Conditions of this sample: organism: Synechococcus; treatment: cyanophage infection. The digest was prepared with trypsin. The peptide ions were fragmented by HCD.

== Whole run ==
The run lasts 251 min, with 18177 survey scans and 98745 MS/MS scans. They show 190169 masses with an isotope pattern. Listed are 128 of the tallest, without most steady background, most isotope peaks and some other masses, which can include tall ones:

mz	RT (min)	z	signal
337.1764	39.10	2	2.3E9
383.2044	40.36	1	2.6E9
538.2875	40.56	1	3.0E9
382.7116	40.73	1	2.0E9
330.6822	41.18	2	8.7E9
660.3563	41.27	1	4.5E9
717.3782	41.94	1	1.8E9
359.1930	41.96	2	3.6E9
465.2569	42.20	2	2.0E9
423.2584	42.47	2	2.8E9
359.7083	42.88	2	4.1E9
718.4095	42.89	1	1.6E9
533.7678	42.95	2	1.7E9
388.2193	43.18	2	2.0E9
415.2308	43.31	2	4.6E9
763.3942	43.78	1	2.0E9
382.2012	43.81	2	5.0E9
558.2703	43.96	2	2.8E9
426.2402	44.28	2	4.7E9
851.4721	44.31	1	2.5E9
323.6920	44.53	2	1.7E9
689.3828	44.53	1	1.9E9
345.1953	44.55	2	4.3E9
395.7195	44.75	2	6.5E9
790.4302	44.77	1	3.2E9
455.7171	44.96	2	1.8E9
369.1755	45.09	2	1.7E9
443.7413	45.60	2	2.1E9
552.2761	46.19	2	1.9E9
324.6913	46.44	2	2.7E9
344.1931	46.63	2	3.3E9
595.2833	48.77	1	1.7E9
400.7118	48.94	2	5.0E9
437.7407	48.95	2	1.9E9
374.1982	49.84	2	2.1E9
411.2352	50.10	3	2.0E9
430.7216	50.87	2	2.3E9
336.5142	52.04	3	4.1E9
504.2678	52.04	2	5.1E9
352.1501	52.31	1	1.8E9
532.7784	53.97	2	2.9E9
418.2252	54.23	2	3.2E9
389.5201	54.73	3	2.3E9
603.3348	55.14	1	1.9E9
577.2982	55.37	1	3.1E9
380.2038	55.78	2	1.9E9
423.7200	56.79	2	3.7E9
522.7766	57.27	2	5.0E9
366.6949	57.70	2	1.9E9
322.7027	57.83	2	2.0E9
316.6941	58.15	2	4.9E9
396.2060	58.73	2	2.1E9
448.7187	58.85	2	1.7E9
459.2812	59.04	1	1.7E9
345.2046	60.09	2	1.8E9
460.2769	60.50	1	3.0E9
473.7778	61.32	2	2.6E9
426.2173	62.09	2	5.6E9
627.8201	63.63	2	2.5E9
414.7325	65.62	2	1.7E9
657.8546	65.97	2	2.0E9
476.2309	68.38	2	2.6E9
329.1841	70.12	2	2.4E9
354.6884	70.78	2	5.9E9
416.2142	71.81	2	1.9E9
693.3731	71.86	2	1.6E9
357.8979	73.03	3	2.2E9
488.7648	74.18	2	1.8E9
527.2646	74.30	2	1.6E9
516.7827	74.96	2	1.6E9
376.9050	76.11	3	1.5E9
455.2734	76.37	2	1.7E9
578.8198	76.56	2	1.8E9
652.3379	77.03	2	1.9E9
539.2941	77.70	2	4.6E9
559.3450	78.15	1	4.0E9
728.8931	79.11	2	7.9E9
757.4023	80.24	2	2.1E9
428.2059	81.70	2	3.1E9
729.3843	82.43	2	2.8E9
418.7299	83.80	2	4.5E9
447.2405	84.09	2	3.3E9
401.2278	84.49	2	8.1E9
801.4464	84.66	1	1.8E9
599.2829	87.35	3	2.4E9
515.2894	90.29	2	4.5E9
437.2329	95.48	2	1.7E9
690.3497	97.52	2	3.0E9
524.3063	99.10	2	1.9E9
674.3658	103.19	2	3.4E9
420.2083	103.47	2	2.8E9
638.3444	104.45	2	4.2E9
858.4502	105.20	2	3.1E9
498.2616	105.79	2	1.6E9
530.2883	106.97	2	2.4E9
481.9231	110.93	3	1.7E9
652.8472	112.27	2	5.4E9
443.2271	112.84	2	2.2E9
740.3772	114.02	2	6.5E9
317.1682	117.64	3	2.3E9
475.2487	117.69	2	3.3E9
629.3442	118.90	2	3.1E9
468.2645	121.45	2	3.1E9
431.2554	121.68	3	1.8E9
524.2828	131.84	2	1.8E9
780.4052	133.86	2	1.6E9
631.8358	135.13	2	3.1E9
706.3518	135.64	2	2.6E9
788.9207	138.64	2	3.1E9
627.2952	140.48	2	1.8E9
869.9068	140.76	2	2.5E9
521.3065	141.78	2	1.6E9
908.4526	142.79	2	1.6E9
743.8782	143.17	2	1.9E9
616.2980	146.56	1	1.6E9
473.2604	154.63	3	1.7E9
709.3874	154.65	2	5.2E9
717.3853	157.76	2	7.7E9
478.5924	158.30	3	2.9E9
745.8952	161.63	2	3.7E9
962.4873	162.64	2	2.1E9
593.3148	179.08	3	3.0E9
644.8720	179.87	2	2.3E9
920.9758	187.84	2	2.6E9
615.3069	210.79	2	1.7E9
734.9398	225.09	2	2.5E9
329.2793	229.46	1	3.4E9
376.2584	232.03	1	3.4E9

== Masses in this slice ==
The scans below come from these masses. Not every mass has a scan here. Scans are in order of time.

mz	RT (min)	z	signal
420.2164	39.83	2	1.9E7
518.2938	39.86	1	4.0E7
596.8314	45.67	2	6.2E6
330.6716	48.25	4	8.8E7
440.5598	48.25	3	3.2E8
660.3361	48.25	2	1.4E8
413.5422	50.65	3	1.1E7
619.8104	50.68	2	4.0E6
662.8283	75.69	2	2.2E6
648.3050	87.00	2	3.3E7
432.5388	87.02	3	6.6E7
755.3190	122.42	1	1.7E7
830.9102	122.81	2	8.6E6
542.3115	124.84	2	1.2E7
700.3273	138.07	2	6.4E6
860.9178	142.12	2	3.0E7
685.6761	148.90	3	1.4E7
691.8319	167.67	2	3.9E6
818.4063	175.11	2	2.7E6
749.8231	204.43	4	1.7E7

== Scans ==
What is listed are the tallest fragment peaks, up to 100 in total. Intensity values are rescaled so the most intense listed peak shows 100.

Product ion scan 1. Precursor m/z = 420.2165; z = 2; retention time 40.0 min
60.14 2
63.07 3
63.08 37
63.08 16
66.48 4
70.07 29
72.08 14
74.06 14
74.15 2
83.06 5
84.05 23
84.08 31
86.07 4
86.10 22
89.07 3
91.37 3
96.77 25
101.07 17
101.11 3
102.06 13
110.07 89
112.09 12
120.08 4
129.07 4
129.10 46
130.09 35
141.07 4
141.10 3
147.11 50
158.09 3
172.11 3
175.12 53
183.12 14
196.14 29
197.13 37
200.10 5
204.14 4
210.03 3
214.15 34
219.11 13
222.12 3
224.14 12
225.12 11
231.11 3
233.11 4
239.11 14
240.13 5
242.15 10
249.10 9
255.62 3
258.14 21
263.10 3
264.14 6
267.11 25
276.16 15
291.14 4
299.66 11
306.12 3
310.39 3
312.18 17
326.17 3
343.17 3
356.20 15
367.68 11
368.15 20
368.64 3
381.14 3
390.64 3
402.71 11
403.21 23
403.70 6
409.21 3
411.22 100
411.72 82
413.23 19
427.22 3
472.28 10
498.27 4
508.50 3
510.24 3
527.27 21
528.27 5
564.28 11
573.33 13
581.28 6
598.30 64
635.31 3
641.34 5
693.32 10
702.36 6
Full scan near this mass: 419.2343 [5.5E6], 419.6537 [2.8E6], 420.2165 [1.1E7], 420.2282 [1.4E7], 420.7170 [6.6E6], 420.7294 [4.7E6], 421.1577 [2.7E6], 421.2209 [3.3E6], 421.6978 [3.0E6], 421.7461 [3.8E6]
Peak identities:
ion	m/z
y1	147.11
y2	276.16
y4	472.28
y5	573.33
y6	702.36
b2	267.11
b3	368.15
b4++	233.11
b5	564.28
b6	693.32
y1-H2O	129.10
y1-NH3	130.09
y2-H2O	258.14
y6-NH3++	343.17
b2-H2O	249.10
a2	239.11
int. PVE	326.17
int. ETPV	427.22
immonium P	70.07
immonium V	72.08
immonium T	74.06
immonium E-H2O	84.05
immonium K-NH3	84.08
immonium K	101.11
immonium E	102.06
immonium H	110.07
Leading candidate: HETPVEK
Confidence: 0.98

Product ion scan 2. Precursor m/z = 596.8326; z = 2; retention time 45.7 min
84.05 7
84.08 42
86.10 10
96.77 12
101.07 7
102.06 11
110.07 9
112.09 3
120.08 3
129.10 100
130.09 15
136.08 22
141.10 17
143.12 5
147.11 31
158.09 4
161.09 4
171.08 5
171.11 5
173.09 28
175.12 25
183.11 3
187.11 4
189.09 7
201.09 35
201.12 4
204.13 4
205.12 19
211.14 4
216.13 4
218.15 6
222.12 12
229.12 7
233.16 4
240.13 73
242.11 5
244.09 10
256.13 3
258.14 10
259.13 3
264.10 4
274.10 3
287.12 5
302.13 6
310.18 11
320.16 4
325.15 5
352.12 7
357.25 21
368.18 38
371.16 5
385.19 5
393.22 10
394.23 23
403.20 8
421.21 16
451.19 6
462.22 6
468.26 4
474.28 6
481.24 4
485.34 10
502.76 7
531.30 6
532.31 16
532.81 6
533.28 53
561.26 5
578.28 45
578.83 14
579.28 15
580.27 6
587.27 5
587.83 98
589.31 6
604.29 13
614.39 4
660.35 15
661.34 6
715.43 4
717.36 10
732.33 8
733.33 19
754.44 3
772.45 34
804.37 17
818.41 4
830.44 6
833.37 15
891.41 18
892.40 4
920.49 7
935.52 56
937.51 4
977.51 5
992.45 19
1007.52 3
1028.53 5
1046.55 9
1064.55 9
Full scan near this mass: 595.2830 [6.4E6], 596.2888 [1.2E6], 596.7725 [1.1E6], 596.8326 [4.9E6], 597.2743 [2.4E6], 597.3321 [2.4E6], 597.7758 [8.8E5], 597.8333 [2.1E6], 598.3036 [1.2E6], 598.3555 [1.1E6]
Peak identities:
ion	m/z
y1	147.11
y3	357.25
y4	485.34
y5	614.39
y6	715.43
y7	772.45
y8	935.52
y8++	468.26
y9++	532.31
b2	258.14
b3	421.21
b5	579.28
b9	1046.55
y1-H2O	129.10
y1-NH3	130.09
y7-H2O	754.44
b2-H2O	240.13
b3-H2O	403.20
b5-H2O	561.26
b7-H2O	818.41
b9-H2O	1028.53
a1	102.06
p-H2O++	587.83
int. YGTE	451.19
immonium E-H2O	84.05
immonium K-NH3	84.08
immonium L/I	86.10
immonium Y	136.08
Leading candidate: EKYGTEKPLK
Confidence: 0.99
Likely also present: AETSAEAADEAK, charge 2, m/z 596.77; its peaks: b2 201.09, y2 218.15, b3 302.13, y4 462.22, y6 604.29, y7 733.33, y8 804.37, y9 891.41, y10 992.45

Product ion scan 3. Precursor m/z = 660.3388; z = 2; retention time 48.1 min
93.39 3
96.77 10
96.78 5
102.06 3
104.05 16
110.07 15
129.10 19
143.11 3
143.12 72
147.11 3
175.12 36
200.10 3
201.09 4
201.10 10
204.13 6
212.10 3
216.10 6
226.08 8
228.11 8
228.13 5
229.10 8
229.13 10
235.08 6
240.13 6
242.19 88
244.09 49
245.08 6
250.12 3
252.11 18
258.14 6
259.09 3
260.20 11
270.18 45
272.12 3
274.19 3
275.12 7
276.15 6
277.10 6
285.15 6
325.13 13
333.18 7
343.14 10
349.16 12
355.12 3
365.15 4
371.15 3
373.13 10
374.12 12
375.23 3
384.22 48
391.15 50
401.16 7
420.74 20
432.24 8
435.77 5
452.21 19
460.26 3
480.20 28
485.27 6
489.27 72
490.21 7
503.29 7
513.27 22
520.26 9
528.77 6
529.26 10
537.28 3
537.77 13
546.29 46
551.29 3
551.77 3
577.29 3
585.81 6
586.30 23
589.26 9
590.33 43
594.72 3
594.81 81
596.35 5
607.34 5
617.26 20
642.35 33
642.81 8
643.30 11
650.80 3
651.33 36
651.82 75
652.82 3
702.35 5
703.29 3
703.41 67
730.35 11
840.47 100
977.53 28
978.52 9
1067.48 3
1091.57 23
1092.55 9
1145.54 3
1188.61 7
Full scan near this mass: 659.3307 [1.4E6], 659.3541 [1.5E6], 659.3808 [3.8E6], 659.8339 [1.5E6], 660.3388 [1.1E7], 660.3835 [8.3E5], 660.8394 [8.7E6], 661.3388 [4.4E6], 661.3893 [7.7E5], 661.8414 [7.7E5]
Peak identities:
ion	m/z
y1	175.12
y2	274.19
y3	375.23
y4	503.29
y5	590.33
y6	703.41
y7	840.47
y7++	420.74
y8	977.53
y8++	489.27
y9	1091.57
y9++	546.29
y10	1188.61
y10++	594.81
b2	229.10
b3	343.14
b4	480.20
b5	617.26
b6	730.35
b10	1145.54
y9-H2O++	537.28
y9-NH3++	537.77
y10-H2O++	585.81
y10-NH3++	586.30
b3-H2O	325.13
a2	201.10
a4	452.21
a5	589.26
a6	702.35
p-H2O++	651.33
p-NH3++	651.82
int. PN	212.10
int. SQ	216.10
int. NH	252.11
int. HH	275.12
int. PNH	349.16
immonium M	104.05
immonium H	110.07
Leading candidate: MPNHHLSQTVR
Confidence: 0.99

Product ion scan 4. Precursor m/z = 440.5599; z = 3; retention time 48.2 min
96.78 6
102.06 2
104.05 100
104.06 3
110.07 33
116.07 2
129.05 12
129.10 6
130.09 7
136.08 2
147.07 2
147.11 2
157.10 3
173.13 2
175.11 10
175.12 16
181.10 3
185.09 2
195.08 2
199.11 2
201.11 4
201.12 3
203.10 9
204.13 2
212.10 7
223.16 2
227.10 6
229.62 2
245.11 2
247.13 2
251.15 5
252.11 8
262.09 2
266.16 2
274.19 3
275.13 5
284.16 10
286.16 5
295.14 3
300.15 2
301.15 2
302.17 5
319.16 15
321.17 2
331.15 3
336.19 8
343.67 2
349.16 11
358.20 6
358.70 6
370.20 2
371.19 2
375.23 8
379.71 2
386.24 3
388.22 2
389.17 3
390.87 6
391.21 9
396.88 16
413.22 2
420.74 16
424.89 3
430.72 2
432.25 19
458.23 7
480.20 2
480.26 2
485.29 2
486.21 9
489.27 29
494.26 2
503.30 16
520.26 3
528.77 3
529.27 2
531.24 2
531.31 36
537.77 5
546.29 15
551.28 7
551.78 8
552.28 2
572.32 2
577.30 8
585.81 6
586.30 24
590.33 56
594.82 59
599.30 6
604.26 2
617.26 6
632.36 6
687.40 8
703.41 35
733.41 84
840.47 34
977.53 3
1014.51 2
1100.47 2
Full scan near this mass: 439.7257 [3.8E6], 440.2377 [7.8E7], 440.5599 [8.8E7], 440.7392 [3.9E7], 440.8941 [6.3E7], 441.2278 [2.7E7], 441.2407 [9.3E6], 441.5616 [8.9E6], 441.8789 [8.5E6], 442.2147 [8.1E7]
The same neutral mass as scan 3, at another charge and at about the same time. Shared peaks include that scan's y5, y6, y7, y7++, y8, y8++, y9++ and y10++.
Peak identities:
ion	m/z
y1	175.12
y2	274.19
y3	375.23
y4	503.30
y5	590.33
y6	703.41
y7	840.47
y7++	420.74
y8	977.53
y8++	489.27
y9++	546.29
y10++	594.82
y10+++	396.88
b4	480.20
b5	617.26
y3-NH3	358.20
y5-H2O	572.32
y8-H2O++	480.26
y9-NH3++	537.77
y10-H2O++	585.81
y10-NH3++	586.30
a2	201.11
int. LS-CO	173.13
int. LS	201.12
int. PN	212.10
int. HL-CO	223.16
int. HH-CO	247.13
int. HL	251.15
int. NH	252.11
int. HH	275.13
int. PNH	349.16
int. NHH	389.17
int. PNHHL	599.30
immonium M	104.05
immonium H	110.07
Leading candidate: MPNHHLSQTVR
Confidence: 0.99

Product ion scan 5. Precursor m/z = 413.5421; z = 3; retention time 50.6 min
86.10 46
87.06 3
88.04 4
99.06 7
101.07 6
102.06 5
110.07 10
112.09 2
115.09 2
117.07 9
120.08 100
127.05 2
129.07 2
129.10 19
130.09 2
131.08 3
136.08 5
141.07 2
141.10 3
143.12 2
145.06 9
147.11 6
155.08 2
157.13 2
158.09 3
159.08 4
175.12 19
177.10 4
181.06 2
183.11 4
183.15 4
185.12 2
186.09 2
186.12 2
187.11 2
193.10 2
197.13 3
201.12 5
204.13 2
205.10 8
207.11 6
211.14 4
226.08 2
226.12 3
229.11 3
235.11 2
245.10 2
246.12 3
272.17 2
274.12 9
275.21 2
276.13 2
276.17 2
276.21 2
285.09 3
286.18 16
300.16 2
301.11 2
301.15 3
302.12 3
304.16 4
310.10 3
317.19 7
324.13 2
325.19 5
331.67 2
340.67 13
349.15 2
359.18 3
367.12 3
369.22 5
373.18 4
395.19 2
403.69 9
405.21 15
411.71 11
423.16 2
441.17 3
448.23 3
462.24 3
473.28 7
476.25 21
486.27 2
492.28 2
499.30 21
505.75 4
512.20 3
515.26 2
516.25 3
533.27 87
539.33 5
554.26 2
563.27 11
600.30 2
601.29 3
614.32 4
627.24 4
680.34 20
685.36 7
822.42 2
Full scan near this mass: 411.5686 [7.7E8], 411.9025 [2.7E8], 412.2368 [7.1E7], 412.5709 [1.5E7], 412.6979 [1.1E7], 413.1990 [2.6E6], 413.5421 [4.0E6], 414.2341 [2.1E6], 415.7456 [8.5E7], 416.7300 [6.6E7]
Peak identities:
ion	m/z
y1	175.12
y4	499.30
y5	614.32
y6	685.36
y7	822.42
y7++	411.71
y8++	462.24
y9++	505.75
y10++	563.27
b2	229.11
b5	554.26
y1-NH3	158.09
a2	201.12
int. HAD	324.13
int. DSTH	441.17
immonium L/I	86.10
immonium D	88.04
immonium Q	101.07
immonium H	110.07
immonium R-NH3	112.09
Leading candidate: LDSTHADPQVR
Confidence: 0.99

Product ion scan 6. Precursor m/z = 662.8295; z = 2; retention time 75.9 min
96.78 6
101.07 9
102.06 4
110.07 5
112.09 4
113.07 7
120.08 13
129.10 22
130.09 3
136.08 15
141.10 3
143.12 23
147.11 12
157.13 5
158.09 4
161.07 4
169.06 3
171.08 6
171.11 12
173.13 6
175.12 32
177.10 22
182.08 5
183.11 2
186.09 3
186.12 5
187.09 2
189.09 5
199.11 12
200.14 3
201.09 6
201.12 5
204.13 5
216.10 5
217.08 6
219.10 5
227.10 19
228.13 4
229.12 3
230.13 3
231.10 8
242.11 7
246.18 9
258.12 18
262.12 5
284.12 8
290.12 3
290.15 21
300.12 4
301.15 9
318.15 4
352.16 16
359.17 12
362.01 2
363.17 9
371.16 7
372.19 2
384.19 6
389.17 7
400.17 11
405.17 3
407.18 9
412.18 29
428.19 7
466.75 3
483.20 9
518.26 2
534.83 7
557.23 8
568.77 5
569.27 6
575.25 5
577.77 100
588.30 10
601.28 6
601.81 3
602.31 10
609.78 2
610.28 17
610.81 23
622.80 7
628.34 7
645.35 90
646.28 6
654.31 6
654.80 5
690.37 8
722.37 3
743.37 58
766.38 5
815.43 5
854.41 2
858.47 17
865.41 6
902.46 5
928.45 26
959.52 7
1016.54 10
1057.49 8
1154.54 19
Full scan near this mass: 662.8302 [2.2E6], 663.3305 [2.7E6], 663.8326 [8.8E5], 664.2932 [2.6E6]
Peak identities:
ion	m/z
y1	175.12
y2	290.15
y3	405.17
y4	518.26
y6	743.37
y6++	372.19
y8	928.45
y9	1057.49
y10	1154.54
y10++	577.77
b2	171.11
y1-NH3	158.09
y7-NH3	854.41
y10-H2O++	568.77
y10-NH3++	569.27
a2	143.12
int. PEG	284.12
int. PEGQ	412.18
immonium Q	101.07
immonium E	102.06
immonium R-NH3	112.09
Leading candidate: AVPEGQPQIDDR
Confidence: 0.99

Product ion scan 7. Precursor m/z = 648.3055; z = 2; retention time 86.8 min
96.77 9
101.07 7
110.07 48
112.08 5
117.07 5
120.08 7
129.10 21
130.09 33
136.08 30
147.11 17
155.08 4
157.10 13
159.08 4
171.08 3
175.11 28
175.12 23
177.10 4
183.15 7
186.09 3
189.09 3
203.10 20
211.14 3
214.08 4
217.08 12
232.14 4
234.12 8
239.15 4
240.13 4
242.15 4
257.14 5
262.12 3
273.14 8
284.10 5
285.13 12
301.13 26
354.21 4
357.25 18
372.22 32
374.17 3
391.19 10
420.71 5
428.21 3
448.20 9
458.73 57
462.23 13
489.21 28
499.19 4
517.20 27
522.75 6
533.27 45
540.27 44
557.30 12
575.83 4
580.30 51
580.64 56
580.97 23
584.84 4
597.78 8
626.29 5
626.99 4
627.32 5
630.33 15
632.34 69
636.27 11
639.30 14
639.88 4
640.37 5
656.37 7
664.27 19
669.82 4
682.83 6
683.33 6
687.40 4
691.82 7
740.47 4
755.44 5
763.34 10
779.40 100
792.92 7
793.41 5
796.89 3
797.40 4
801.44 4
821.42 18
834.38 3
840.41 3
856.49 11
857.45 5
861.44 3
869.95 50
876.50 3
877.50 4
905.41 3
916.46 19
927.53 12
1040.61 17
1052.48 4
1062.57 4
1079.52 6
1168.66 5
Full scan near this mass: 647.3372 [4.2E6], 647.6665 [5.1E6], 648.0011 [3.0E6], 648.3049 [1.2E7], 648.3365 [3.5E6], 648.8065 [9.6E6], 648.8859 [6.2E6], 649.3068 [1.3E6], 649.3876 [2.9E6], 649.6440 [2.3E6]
Peak identities:
ion	m/z
y1	175.12
y3	391.19
y4	462.23
y5	533.27
y6	632.34
y7	779.40
y8	916.46
y8++	458.73
y9	1079.52
y9++	540.27
y10++	597.78
b2	217.08
b4	517.20
b5	664.27
b6	763.34
b7	834.38
b8	905.41
y3-NH3	374.17
b4-H2O	499.19
a2	189.09
a4	489.21
a5	636.27
p-H2O++	639.30
int. AS	159.08
int. VAA	242.15
int. HF-CO	257.14
int. YH-CO	273.14
int. HF	285.13
int. YH	301.13
int. YHF	448.20
immonium H	110.07
immonium F	120.08
immonium Y	136.08
Leading candidate: TDYHFVAASER
Confidence: 0.99
Likely also present: KQLATVVPVEGR, charge 2, m/z 648.89; its peaks: y2 232.14, y5 557.30, y6 656.37, b7 740.47, y7 755.44, y8 856.49, y9 927.53, y10 1040.61, y11 1168.66

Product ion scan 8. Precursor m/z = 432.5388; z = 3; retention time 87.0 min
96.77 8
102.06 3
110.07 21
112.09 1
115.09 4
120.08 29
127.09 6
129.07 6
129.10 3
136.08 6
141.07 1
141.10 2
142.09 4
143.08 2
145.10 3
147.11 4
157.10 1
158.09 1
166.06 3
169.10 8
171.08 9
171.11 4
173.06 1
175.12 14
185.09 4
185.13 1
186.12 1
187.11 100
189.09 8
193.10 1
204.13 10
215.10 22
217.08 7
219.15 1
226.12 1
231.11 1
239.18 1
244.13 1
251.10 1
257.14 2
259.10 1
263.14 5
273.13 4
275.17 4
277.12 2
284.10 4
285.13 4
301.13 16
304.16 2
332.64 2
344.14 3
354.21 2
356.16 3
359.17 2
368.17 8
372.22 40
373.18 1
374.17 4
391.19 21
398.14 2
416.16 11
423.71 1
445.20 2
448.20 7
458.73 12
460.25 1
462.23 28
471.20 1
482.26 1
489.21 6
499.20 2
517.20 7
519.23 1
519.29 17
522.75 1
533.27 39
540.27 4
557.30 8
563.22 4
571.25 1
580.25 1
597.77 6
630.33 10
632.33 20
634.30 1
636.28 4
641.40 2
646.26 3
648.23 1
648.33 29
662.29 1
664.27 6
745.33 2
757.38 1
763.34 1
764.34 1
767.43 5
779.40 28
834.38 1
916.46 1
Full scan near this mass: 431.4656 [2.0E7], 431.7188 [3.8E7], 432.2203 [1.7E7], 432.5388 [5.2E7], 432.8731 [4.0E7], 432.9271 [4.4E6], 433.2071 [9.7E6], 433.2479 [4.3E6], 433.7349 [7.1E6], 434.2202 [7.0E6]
The same neutral mass as scan 7, in a different charge state and at about the same time. Recurring here: that scan's y4, y5, y6, y7, y8, y8++, y9++ and y10++.
Peak identities:
ion	m/z
y1	175.12
y2	304.16
y3	391.19
y4	462.23
y5	533.27
y6	632.33
y7	779.40
y8	916.46
y8++	458.73
y9++	540.27
y10++	597.77
b2	217.08
b4	517.20
b4++	259.10
b5	664.27
b5++	332.64
b6	763.34
b7	834.38
y1-NH3	158.09
y3-H2O	373.18
y3-NH3	374.17
y4-NH3	445.20
b4-H2O	499.20
b5-H2O	646.26
b6-H2O	745.33
a2	189.09
a4	489.21
a5	636.28
int. DYH	416.16
int. YHF	448.20
int. DYHF	563.22
immonium E	102.06
immonium H	110.07
immonium R-NH3	112.09
immonium F	120.08
immonium Y	136.08
Leading candidate: TDYHFVAASER
Confidence: 0.99

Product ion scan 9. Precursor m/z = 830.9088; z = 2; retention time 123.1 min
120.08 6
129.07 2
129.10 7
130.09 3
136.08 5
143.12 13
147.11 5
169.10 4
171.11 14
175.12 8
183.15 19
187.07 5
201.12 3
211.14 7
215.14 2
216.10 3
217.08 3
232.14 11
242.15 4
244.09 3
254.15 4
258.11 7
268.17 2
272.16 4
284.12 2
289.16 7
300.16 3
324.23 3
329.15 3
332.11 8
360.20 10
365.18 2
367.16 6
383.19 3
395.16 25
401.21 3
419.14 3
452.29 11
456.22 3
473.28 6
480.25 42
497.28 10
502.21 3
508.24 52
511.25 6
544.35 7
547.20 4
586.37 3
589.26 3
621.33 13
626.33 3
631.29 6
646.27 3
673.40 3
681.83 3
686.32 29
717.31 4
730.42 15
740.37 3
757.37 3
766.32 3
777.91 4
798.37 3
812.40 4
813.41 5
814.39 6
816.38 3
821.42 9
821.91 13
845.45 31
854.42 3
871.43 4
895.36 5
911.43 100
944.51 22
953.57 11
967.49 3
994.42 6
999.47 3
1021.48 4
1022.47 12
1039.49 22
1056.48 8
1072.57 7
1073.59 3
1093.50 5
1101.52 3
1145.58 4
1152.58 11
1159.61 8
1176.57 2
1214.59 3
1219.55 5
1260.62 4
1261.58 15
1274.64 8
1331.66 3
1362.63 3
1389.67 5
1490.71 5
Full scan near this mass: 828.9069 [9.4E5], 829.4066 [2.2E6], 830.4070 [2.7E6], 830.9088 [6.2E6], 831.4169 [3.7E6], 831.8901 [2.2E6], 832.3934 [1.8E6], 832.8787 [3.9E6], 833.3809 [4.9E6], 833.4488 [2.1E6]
Peak identities:
ion	m/z
y1	175.12
y2	232.14
y3	360.20
y4	473.28
y5	586.37
y6	673.40
y7	730.42
y8	845.45
y9	944.51
y10	1072.57
y11	1159.61
y12	1274.64
y13	1389.67
y14	1490.71
b2	171.11
b3	272.16
b5	502.21
b6	589.26
b7	717.31
b8	816.38
y13-H2O++	686.32
b3-H2O	254.15
b8-H2O	798.37
a2	143.12
p-H2O++	821.91
int. TDD	332.11
int. TDDS	419.14
Leading candidate: AVTDDSQVDGSLLQGR
Confidence: 0.99

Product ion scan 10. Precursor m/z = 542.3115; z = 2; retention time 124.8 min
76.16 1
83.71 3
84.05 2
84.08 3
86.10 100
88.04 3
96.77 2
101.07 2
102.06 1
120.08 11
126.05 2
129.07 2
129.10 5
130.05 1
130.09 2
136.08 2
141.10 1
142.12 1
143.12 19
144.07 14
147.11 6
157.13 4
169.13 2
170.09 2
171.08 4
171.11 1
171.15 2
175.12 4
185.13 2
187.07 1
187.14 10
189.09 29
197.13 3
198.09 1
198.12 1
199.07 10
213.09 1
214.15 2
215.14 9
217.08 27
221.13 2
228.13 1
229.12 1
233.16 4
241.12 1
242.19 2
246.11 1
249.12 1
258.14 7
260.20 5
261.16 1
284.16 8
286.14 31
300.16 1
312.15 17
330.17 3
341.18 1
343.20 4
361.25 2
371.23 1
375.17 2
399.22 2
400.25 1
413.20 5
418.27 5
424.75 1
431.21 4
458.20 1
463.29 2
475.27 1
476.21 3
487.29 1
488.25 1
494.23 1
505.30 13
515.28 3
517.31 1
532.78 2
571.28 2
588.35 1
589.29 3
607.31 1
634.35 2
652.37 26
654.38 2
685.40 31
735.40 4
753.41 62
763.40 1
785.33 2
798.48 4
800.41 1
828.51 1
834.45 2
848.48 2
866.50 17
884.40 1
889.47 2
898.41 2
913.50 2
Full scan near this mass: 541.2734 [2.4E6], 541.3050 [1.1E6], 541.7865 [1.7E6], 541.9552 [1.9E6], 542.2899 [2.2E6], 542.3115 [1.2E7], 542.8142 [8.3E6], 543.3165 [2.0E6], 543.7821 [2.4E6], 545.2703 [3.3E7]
Peak identities:
ion	m/z
y1	175.12
y5	517.31
y6	588.35
y7	685.40
y7++	343.20
y8	798.48
y9	913.50
b1	171.11
b2	286.14
b3	399.22
a1	143.12
a2	258.14
a3	371.23
immonium L/I	86.10
immonium D	88.04
Leading candidate: [+57.0215]-LDIPAGTAIR
Confidence: 0.85

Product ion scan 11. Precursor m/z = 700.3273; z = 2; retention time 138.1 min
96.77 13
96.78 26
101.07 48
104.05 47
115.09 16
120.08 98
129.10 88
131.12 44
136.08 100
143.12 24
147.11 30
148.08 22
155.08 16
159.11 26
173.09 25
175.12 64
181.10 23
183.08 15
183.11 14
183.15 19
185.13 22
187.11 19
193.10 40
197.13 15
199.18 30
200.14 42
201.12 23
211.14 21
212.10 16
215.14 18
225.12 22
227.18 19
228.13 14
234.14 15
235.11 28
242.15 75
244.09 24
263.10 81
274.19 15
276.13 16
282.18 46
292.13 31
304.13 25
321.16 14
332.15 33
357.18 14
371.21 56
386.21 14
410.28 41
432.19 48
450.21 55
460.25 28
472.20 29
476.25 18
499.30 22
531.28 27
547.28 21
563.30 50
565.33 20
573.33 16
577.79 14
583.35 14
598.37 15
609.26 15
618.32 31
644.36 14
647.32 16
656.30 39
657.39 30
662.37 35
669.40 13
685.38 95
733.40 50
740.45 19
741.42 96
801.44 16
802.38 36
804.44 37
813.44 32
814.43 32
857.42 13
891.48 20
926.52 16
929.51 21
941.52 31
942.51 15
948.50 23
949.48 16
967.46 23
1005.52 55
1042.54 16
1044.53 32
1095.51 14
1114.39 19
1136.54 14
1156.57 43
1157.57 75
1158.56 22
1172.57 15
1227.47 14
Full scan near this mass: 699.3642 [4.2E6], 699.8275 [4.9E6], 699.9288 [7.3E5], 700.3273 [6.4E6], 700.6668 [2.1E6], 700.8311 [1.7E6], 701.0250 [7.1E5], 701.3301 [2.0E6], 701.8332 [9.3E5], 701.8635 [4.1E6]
Peak identities:
ion	m/z
y1	175.12
y4	450.21
y5	563.30
y6	662.37
y7	733.40
y8	804.44
y9	891.48
y10	948.50
y11	1005.52
y12	1136.54
b2	263.10
y4-CH4SO	386.21
y5-CH4SO	499.30
y6-CH4SO	598.37
y8-CH4SO	740.45
y11-CH4SO	941.52
a2	235.11
int. AAV	242.15
immonium M	104.05
immonium F	120.08
Leading candidate: FDMGGSAAVLGAM[+15.9949]R at M+1
Confidence: 0.99

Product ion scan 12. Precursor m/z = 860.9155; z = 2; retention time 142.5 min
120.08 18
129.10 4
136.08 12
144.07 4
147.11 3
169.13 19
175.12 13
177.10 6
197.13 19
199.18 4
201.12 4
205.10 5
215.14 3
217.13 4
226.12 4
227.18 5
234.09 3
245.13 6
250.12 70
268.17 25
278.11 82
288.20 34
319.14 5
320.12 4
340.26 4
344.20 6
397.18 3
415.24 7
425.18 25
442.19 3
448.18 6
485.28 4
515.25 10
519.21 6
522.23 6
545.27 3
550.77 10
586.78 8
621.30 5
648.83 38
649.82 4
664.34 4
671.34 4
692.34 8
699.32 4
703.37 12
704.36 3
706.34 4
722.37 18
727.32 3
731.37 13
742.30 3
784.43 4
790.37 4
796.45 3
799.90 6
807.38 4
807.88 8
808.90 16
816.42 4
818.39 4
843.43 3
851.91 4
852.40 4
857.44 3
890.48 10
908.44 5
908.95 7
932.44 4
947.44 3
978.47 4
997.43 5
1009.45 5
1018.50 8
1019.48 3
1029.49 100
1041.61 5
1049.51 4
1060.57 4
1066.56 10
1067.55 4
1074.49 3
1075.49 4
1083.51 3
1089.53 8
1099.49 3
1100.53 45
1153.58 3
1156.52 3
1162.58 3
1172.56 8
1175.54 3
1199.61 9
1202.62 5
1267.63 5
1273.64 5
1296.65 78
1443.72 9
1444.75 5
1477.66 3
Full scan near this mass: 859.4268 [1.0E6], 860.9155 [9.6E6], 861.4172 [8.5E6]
Peak identities:
ion	m/z
y1	175.12
y7	790.37
y9	1018.50
y10	1089.53
y10++	545.27
y11	1202.62
y12	1273.64
b1	205.10
b2	319.14
b3	448.18
b4	519.21
a1	177.10
p-H2O++	851.91
p-NH3++	852.40
immonium F	120.08
Leading candidate: [+57.0215]-FNEALADITNNANTR
Confidence: 0.40

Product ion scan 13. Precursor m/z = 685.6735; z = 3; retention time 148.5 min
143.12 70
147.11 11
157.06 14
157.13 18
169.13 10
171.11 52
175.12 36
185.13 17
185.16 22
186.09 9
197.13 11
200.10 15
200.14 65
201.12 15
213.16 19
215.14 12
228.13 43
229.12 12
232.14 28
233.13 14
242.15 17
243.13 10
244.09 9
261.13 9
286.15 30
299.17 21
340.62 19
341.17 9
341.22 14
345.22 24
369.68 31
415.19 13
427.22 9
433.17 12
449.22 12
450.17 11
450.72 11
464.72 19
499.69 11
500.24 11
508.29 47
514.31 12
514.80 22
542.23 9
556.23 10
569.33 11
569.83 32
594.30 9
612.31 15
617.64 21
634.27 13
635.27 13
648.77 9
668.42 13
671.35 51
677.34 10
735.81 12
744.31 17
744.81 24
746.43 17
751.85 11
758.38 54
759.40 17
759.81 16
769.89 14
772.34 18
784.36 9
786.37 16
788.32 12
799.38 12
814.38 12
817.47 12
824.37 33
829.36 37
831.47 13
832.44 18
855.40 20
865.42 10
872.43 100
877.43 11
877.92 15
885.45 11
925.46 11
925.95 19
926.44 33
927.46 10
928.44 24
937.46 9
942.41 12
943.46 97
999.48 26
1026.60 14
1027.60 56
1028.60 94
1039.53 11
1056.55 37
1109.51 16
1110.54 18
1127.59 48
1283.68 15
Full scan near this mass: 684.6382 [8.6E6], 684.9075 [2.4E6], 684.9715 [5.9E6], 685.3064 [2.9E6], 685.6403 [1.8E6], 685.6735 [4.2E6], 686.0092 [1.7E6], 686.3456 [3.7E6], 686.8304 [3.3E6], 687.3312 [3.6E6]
Peak identities:
ion	m/z
y1	175.12
y2	232.14
y3	345.22
y4	508.29
y5	671.35
y6	758.38
y7	872.43
y8	943.46
y9	1056.55
y10	1127.59
y12	1283.68
b2	228.13
b3	299.17
b6	612.31
b7	772.34
b8	829.36
b9	928.44
b10	999.48
y7-NH3	855.40
y8-H2O	925.46
y8-NH3	926.44
y9-NH3	1039.53
b6-H2O	594.30
a2	200.14
int. VA-CO	143.12
int. AL-CO	157.13
int. VA	171.11
int. AL	185.13
int. QG	186.09
int. AQ	200.10
int. GVAL	341.22
Leading candidate: [+57.0215]-AVAQGQC[+57.0215]GVALANSYYLGR
Confidence: 0.25

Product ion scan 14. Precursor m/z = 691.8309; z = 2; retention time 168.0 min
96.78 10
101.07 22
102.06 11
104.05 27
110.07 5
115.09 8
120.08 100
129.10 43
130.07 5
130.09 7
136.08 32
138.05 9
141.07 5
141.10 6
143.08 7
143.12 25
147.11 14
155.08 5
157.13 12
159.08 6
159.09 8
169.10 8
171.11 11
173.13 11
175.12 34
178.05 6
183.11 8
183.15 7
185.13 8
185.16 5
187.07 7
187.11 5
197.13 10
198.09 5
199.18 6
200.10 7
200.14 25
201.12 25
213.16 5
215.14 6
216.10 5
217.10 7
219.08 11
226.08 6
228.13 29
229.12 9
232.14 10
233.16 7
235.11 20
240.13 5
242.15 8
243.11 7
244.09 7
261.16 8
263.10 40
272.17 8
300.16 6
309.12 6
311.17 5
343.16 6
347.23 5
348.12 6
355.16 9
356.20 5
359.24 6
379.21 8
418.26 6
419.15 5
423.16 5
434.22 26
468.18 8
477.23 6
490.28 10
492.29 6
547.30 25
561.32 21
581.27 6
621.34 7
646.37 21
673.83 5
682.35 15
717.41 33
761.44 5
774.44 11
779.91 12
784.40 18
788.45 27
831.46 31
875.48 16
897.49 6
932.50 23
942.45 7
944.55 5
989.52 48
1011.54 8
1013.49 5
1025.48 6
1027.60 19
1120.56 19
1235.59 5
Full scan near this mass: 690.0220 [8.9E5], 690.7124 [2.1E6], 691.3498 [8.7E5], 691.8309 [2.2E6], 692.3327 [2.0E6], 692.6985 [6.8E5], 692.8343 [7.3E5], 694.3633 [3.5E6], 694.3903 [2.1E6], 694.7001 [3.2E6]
Peak identities:
ion	m/z
y1	175.12
y4	434.22
y5	547.30
y6	646.37
y7	717.41
y8	788.45
y9	875.48
y10	932.50
y11	989.52
y12	1120.56
y13	1235.59
b2	263.10
a2	235.11
int. GSA-H2O	198.09
int. GSA	216.10
int. AAV	242.15
immonium M	104.05
immonium F	120.08
Leading candidate: FDMGGSAAVLGAMR
Confidence: 0.99

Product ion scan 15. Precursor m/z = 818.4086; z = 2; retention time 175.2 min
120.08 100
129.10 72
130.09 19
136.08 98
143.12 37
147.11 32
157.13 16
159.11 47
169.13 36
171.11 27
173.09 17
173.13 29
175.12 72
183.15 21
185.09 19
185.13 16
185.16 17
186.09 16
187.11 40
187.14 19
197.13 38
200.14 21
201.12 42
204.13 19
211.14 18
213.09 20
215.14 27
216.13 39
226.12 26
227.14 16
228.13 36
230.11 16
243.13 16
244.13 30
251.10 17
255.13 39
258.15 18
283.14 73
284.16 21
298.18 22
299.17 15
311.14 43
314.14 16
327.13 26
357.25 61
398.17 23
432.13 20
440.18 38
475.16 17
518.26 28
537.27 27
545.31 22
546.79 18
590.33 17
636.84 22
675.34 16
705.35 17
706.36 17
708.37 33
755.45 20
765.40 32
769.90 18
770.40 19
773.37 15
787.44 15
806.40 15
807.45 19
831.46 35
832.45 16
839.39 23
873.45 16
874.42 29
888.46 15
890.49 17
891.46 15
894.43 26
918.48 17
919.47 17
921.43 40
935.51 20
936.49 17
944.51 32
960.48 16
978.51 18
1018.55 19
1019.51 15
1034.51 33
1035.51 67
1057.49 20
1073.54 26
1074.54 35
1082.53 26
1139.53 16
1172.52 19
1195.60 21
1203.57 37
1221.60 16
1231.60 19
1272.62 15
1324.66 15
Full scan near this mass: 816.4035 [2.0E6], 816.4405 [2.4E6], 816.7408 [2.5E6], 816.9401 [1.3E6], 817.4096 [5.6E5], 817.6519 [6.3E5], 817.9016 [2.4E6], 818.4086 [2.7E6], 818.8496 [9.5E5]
Peak identities:
ion	m/z
y1	147.11
y3	357.25
y5	545.31
y6	708.37
y7	807.45
y8	935.51
y9	1082.53
y11	1324.66
b2	311.14
b3	440.18
y1-H2O	129.10
y1-NH3	130.09
y8-NH3	918.48
a2	283.14
immonium F	120.08
immonium Y	136.08
Leading candidate: FYEIM[+15.9949]QVYGMPLK at M+1
Confidence: 0.90

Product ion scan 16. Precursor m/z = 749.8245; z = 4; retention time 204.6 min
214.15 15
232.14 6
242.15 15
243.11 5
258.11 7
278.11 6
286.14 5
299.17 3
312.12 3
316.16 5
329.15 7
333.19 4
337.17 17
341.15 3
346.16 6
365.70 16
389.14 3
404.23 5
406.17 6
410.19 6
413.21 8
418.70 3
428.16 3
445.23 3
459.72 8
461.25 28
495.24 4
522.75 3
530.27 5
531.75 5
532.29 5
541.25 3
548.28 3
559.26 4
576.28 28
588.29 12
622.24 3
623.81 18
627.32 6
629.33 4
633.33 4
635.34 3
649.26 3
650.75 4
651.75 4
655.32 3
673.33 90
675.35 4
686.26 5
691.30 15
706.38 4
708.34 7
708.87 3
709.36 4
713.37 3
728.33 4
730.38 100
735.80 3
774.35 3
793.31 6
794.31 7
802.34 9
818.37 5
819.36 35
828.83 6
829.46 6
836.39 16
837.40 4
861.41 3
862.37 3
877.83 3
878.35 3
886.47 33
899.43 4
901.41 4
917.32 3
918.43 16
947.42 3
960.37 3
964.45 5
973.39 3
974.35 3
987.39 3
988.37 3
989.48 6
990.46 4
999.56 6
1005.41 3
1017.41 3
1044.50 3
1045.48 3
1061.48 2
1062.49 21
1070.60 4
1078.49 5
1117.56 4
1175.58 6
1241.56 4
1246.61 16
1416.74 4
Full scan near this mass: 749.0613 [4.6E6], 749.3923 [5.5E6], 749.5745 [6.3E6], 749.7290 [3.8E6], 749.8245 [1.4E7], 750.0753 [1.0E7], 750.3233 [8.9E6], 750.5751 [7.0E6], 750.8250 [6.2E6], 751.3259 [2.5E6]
Peak identities: none made
Leading candidate: unknown

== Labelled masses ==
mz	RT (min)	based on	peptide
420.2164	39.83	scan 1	HETPVEK
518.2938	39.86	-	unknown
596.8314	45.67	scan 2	EKYGTEKPLK
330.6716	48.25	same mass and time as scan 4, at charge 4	MPNHHLSQTVR
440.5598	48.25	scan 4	MPNHHLSQTVR
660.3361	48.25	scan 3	MPNHHLSQTVR
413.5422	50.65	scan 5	LDSTHADPQVR
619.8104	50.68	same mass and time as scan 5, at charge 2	LDSTHADPQVR
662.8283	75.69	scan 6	AVPEGQPQIDDR
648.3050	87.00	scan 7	TDYHFVAASER
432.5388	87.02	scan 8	TDYHFVAASER
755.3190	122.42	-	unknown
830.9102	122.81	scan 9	AVTDDSQVDGSLLQGR
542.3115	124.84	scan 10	[+57.0215]-LDIPAGTAIR
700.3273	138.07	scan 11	FDMGGSAAVLGAM[+15.9949]R at M+1
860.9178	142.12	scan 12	[+57.0215]-FNEALADITNNANTR (only a guess)
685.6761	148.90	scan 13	[+57.0215]-AVAQGQC[+57.0215]GVALANSYYLGR (only a guess)
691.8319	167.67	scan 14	FDMGGSAAVLGAMR
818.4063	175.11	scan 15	FYEIM[+15.9949]QVYGMPLK at M+1
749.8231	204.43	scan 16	unknown